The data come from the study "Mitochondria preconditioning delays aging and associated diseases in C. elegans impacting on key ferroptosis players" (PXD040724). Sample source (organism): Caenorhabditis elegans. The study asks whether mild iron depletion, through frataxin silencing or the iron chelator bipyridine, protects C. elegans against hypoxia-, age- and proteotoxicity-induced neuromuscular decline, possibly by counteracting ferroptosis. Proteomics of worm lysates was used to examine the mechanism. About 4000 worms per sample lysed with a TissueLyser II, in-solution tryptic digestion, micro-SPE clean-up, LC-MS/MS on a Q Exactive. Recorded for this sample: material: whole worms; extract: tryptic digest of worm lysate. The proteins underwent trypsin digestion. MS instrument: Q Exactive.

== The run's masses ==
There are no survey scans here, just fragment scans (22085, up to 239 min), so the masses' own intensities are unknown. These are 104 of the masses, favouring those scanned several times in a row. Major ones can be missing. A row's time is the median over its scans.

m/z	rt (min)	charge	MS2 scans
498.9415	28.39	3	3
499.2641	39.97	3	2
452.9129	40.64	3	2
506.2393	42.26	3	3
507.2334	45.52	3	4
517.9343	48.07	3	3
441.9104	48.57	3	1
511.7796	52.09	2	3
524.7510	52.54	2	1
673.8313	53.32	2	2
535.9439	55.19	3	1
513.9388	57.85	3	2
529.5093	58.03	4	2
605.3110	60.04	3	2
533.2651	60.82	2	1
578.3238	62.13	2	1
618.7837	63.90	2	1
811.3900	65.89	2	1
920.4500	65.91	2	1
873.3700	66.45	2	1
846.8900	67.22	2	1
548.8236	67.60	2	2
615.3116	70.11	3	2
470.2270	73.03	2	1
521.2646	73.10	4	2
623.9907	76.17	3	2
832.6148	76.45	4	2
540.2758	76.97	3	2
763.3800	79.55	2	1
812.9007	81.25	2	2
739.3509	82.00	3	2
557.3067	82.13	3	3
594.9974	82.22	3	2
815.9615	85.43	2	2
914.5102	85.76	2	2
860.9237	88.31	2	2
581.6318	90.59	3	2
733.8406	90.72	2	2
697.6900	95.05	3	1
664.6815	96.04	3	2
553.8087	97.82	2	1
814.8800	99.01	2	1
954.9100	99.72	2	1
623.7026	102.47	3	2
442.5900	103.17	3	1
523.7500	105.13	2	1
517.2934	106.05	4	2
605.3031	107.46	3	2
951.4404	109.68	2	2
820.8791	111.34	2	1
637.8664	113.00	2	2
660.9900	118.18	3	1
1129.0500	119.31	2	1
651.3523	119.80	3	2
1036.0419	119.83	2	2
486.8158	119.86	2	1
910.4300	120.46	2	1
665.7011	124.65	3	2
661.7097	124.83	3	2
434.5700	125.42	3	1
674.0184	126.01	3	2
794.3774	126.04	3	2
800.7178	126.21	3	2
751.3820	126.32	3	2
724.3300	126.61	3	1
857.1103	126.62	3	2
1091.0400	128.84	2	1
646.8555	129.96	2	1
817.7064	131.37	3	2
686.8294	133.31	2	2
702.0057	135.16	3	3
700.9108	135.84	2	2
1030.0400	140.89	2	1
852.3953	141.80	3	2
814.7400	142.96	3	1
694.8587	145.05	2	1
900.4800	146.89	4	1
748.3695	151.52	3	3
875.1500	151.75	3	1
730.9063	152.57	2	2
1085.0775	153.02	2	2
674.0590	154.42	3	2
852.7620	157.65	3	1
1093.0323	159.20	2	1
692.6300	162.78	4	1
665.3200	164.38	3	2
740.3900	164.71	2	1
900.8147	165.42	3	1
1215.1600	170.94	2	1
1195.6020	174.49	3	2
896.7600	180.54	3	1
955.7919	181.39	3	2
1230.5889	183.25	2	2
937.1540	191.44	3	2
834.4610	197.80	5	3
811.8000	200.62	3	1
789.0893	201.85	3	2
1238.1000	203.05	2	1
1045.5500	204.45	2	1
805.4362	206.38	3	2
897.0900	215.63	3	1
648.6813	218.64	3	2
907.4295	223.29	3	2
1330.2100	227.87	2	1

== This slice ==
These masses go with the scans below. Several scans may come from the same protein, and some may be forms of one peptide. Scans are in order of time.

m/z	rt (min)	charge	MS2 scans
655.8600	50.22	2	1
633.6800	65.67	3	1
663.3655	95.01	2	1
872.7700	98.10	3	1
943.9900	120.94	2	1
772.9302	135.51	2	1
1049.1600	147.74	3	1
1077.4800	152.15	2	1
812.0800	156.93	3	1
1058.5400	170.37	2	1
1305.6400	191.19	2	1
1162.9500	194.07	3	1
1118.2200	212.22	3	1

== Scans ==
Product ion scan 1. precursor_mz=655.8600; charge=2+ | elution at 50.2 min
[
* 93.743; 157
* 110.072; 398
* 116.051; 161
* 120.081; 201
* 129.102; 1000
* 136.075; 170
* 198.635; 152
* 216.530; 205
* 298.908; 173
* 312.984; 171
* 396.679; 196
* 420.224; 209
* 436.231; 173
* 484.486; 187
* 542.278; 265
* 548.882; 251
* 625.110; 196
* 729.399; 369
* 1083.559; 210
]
Best match: KVPEQPPVNFR - 90%
What each peak is:
| m/z | ion |
|---|---|
| 729.399 | y6 |
| 542.278 | y9²⁺ |
| 1083.559 | y9 |
| 120.081 | immonium F |
| 436.231 | y3 |

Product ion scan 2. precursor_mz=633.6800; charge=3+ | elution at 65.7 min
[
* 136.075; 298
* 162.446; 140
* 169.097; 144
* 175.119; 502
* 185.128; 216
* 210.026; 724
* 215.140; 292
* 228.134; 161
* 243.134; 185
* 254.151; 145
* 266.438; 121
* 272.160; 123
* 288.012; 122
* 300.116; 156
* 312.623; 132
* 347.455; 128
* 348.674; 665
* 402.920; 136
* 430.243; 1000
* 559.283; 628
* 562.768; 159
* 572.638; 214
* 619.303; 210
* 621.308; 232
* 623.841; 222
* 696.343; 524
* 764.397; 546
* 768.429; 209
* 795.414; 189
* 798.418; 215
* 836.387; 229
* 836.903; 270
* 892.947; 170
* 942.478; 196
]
Best match: IASVGKDATLFVHEPASR picked at isotope +1 - 99%
What each peak is:
| m/z | ion |
|---|---|
| 430.243 | y4 |
| 348.674 | y6²⁺ |
| 559.283 | y5 |
| 764.397 | y14²⁺ |
| 696.343 | y6 |
| 175.119 | y1 |
| 215.140 | internal-TL |
| 185.128 | b2 |
| 942.478 | y8 |
| 795.414 | y7 |
| 254.151 | b3-H2O |
| 169.097 | internal-PA |
| 272.160 | b3 |

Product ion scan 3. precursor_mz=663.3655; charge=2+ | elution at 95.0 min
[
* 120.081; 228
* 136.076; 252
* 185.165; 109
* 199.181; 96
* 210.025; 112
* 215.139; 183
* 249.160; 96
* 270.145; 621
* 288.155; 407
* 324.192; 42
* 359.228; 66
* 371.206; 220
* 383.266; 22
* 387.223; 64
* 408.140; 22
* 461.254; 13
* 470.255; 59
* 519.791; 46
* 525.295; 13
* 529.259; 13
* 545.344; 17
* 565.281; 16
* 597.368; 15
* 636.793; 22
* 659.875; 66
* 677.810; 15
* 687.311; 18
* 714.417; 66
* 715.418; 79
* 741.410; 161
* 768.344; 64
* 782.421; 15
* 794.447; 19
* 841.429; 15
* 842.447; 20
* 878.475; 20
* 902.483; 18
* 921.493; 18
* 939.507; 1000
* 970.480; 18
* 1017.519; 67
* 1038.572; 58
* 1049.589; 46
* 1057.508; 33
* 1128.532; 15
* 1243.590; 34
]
Best match: SSIVPTPC(cam)IVPR - 90%
What each peak is:
| m/z | ion |
|---|---|
| 939.507 | y8 |
| 270.145 | b3-H2O |
| 288.155 | b3 |
| 371.206 | y6²⁺ |
| 741.410 | y6 |
| 359.228 | a4 |
| 387.223 | b4 |
| 470.255 | y8²⁺ |
| 1038.572 | y9 |
| 519.791 | y9²⁺ |
| 842.447 | y7 |
| 921.493 | y8-H2O |
| 461.254 | y8-H2O²⁺ |

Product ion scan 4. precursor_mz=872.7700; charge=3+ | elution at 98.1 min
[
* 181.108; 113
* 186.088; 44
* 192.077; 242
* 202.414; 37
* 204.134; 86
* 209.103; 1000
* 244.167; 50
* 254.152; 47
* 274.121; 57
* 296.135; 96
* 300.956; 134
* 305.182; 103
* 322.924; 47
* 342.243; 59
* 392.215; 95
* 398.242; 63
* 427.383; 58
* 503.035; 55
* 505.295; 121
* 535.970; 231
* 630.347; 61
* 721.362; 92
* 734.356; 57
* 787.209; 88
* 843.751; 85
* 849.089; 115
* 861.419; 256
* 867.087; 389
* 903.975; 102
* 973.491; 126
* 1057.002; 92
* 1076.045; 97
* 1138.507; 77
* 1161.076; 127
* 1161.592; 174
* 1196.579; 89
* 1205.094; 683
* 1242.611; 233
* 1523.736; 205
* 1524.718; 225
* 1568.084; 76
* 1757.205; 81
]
Best match: AHSTADNILAVGSHGSTYITDISTGK - 90%
What each peak is:
| m/z | ion |
|---|---|
| 209.103 | b2 |
| 867.087 | precursor-NH3³⁺ |
| 1242.611 | y12 |
| 1523.736 | y15 |
| 1161.076 | y23²⁺ |
| 505.295 | y5 |
| 849.089 | y25³⁺ |
| 181.108 | a2 |
| 305.182 | y3 |
| 903.975 | y18²⁺ |
| 296.135 | b3 |
| 392.215 | y4 |
| 721.362 | y7 |
| 204.134 | y2 |

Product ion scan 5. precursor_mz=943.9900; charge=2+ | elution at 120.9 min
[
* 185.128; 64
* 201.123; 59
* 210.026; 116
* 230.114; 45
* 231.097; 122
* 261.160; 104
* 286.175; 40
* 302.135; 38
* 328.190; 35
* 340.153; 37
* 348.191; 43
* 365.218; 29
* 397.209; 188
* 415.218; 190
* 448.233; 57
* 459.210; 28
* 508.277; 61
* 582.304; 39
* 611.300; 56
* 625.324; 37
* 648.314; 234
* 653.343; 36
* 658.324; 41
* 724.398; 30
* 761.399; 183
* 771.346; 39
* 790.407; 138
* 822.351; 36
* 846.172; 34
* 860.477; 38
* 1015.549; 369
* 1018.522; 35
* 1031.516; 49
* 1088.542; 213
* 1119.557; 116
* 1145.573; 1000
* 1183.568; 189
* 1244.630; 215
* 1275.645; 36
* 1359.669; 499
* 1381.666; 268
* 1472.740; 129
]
Best match: LATEIDVGGGNVIAEC(cam)LR - 99%
What each peak is:
| m/z | ion |
|---|---|
| 1145.573 | y11 |
| 1359.669 | y13 |
| 648.314 | y5 |
| 1244.630 | y12 |
| 1088.542 | y10 |
| 415.218 | b4 |
| 397.209 | b4-H2O |
| 761.399 | y6 |
| 1472.740 | y14 |
| 231.097 | internal-TE |
| 185.128 | b2 |
| 448.233 | y3 |
| 1031.516 | y9 |
| 286.175 | b3 |
| 302.135 | internal-ATE |
| 860.477 | y7 |
| 625.324 | b6-H2O |
| 724.398 | b7-H2O |
| 459.210 | internal-TEID |

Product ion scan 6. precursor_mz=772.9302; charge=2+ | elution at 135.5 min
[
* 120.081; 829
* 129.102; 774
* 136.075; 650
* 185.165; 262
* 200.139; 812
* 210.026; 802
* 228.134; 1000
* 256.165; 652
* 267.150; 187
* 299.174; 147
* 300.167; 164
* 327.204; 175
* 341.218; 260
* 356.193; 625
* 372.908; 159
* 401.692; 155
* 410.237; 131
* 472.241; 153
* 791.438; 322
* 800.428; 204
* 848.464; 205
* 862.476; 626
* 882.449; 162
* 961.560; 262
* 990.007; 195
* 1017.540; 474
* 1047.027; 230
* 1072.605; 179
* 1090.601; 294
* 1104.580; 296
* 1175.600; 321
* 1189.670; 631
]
Best match: NLQVELATLESTVK - 90%
What each peak is:
| m/z | ion |
|---|---|
| 228.134 | b2 |
| 200.139 | a2 |
| 129.102 | y1-H2O |
| 1189.670 | y11 |
| 356.193 | b3 |
| 1090.601 | y10 |
| 961.560 | y9 |
| 341.218 | internal-LQV |
| 848.464 | y8 |

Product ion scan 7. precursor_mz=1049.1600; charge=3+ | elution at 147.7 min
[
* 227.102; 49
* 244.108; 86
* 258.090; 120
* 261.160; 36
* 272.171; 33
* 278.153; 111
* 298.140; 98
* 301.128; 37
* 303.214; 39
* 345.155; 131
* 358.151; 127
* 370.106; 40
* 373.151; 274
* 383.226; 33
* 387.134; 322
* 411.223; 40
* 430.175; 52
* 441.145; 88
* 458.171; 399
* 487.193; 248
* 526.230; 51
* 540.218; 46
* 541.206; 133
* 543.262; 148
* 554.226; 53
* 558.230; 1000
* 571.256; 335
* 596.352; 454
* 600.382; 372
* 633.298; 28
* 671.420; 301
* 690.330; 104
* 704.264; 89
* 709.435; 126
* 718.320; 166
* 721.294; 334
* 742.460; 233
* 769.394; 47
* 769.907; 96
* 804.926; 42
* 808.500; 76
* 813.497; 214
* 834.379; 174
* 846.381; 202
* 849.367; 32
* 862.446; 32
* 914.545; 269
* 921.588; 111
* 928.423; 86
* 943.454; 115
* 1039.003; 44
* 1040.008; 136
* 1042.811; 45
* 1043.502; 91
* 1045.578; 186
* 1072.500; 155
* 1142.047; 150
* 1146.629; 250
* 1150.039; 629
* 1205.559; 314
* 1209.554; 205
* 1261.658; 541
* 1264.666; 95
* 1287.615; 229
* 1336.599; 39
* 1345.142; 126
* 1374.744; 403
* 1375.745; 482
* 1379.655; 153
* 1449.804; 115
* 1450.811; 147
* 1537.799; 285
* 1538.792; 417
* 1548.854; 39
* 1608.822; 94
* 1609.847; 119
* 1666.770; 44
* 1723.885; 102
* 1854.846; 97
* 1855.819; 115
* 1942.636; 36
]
Best match: no reliable match

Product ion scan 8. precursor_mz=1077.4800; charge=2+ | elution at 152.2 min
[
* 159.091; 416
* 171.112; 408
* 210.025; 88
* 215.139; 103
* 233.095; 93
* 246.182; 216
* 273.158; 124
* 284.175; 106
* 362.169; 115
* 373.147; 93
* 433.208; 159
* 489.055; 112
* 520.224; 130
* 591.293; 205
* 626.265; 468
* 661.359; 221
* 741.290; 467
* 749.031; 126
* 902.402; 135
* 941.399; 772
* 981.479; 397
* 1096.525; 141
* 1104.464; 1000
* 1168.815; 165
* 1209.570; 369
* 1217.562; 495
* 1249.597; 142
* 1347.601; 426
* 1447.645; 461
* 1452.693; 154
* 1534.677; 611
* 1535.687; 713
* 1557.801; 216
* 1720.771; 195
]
Best match: no reliable match

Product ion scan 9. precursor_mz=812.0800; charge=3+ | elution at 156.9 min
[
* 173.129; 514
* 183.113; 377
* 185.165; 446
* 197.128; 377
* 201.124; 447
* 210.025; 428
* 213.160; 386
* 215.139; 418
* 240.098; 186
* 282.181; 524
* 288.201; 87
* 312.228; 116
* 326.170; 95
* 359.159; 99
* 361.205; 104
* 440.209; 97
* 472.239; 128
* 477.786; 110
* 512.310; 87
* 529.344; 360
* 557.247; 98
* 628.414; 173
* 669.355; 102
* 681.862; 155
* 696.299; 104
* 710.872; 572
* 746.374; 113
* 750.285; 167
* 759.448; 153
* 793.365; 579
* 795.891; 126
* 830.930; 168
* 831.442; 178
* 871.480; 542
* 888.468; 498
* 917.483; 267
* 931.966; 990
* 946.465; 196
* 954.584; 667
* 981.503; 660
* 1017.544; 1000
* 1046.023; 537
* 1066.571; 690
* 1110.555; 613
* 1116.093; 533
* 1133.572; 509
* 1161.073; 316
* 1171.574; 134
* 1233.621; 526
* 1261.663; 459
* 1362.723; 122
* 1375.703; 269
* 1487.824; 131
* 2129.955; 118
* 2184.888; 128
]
Best match: LTEQVSDAVEKSEEEMVQILR picked at isotope +1 - 95%
What each peak is:
| m/z | ion |
|---|---|
| 1017.544 | y8 |
| 931.966 | y16²⁺ |
| 981.503 | y17²⁺ |
| 871.480 | y7-NH3 |
| 1233.621 | y10 |
| 215.139 | b2 |
| 197.128 | b2-H2O |
| 529.344 | y4 |
| 628.414 | y5 |
| 830.930 | y14²⁺ |
| 759.448 | y6 |
| 472.239 | b4 |
| 359.159 | internal-TEQ |
| 326.170 | b3-H2O |
| 288.201 | y2 |
| 512.310 | y4-NH3 |

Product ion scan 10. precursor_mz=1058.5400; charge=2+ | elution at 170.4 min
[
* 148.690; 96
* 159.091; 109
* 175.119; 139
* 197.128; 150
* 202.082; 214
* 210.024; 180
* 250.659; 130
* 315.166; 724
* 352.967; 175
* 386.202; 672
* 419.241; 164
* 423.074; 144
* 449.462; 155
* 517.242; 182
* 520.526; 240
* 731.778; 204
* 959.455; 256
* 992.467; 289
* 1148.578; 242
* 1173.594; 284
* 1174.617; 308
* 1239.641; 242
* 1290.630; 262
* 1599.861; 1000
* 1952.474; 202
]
Best match: SNLAMPVLGQIWELSDSQK - 90%
What each peak is:
| m/z | ion |
|---|---|
| 315.166 | b3 |
| 386.202 | b4 |
| 992.467 | y8 |
| 1290.630 | y11 |
| 202.082 | b2 |
| 517.242 | b5 |
| 197.128 | internal-PV |
| 159.091 | immonium W |

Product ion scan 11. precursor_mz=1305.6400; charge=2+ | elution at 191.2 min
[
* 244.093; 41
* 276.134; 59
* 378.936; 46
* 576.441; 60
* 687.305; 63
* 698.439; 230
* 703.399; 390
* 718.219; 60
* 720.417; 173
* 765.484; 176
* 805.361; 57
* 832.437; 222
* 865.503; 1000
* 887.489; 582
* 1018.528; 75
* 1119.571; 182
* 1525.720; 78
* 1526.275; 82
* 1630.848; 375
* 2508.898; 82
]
Best match: DVFQDDLFPDSLVTWEPVTTGTK - 60%; or something unlisted - 40%
What each peak is:
| m/z | ion |
|---|---|
| 703.399 | y7 |
| 1630.848 | y15 |
| 832.437 | y8 |
| 1119.571 | y10 |
| 1018.528 | y9 |

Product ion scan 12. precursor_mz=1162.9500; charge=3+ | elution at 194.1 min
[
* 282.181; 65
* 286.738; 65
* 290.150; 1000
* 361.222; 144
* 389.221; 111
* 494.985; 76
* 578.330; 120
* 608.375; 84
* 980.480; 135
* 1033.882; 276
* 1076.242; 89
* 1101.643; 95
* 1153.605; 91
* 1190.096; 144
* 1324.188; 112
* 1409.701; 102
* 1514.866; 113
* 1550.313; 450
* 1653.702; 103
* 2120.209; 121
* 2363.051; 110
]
Best match: FAAVPLAGLGVIGIYDVNEPGKLPDGVMDGIFNK - 60%; or something unlisted - 40%
What each peak is:
| m/z | ion |
|---|---|
| 290.150 | b3 |
| 361.222 | a4 |
| 980.480 | y9 |
| 578.330 | y5 |
| 1324.188 | y25²⁺ |
| 389.221 | b4 |
| 282.181 | internal-PLA |

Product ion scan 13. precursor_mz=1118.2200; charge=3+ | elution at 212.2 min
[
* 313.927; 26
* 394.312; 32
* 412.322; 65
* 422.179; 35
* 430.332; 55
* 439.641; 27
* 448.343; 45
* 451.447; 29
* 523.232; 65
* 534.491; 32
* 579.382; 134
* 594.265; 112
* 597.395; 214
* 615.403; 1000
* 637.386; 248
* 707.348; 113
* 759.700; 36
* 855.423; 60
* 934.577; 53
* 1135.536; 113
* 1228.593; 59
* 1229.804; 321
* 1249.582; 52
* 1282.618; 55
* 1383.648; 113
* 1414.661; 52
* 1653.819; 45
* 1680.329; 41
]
Best match: NDIGIIAAHGEQVADFGFLTFADELLATC(cam)SR picked at isotope +1 - 55%; or something unlisted - 45%
What each peak is:
| m/z | ion |
|---|---|
| 1383.648 | y12 |
| 707.348 | y6 |
| 1135.536 | y10 |
| 594.265 | y5 |
| 523.232 | y4 |
| 1282.618 | y11 |
| 422.179 | y3 |

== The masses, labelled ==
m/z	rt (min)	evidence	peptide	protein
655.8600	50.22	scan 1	KVPEQPPVNFR	pod-1
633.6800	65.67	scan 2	IASVGKDATLFVHEPASR picked at isotope +1	pod-1
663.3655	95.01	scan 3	SSIVPTPC(cam)IVPR	pod-1
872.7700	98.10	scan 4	AHSTADNILAVGSHGSTYITDISTGK	pod-1
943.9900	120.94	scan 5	LATEIDVGGGNVIAEC(cam)LR	pod-1
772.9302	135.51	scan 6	NLQVELATLESTVK	ehs-1
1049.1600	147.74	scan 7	not assigned	-
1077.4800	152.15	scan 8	not assigned	-
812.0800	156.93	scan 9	LTEQVSDAVEKSEEEMVQILR picked at isotope +1	ehs-1
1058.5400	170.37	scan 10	SNLAMPVLGQIWELSDSQK	ehs-1
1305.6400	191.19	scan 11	DVFQDDLFPDSLVTWEPVTTGTK (uncertain)	pod-1, if the peptide is right
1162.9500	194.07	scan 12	FAAVPLAGLGVIGIYDVNEPGKLPDGVMDGIFNK (uncertain)	pod-1, if the peptide is right
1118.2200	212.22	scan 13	NDIGIIAAHGEQVADFGFLTFADELLATC(cam)SR picked at isotope +1 (uncertain)	pod-1, if the peptide is right

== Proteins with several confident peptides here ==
- Scans 1, 2, 3, 4 and 5: 5 peptides of Coronin-7 (pod-1, K8ESK9). These scans cover residues 162-205, 382-393, 562-572 and 780-797 of its 1136 residues. Scans 11, 12 and 13 may belong here too.
- Scans 6, 9 and 10: 3 peptides of EHS-1 (ehs-1, Q9BIF4). These scans cover residues 42-60, 503-516 and 640-660 of its 796 residues.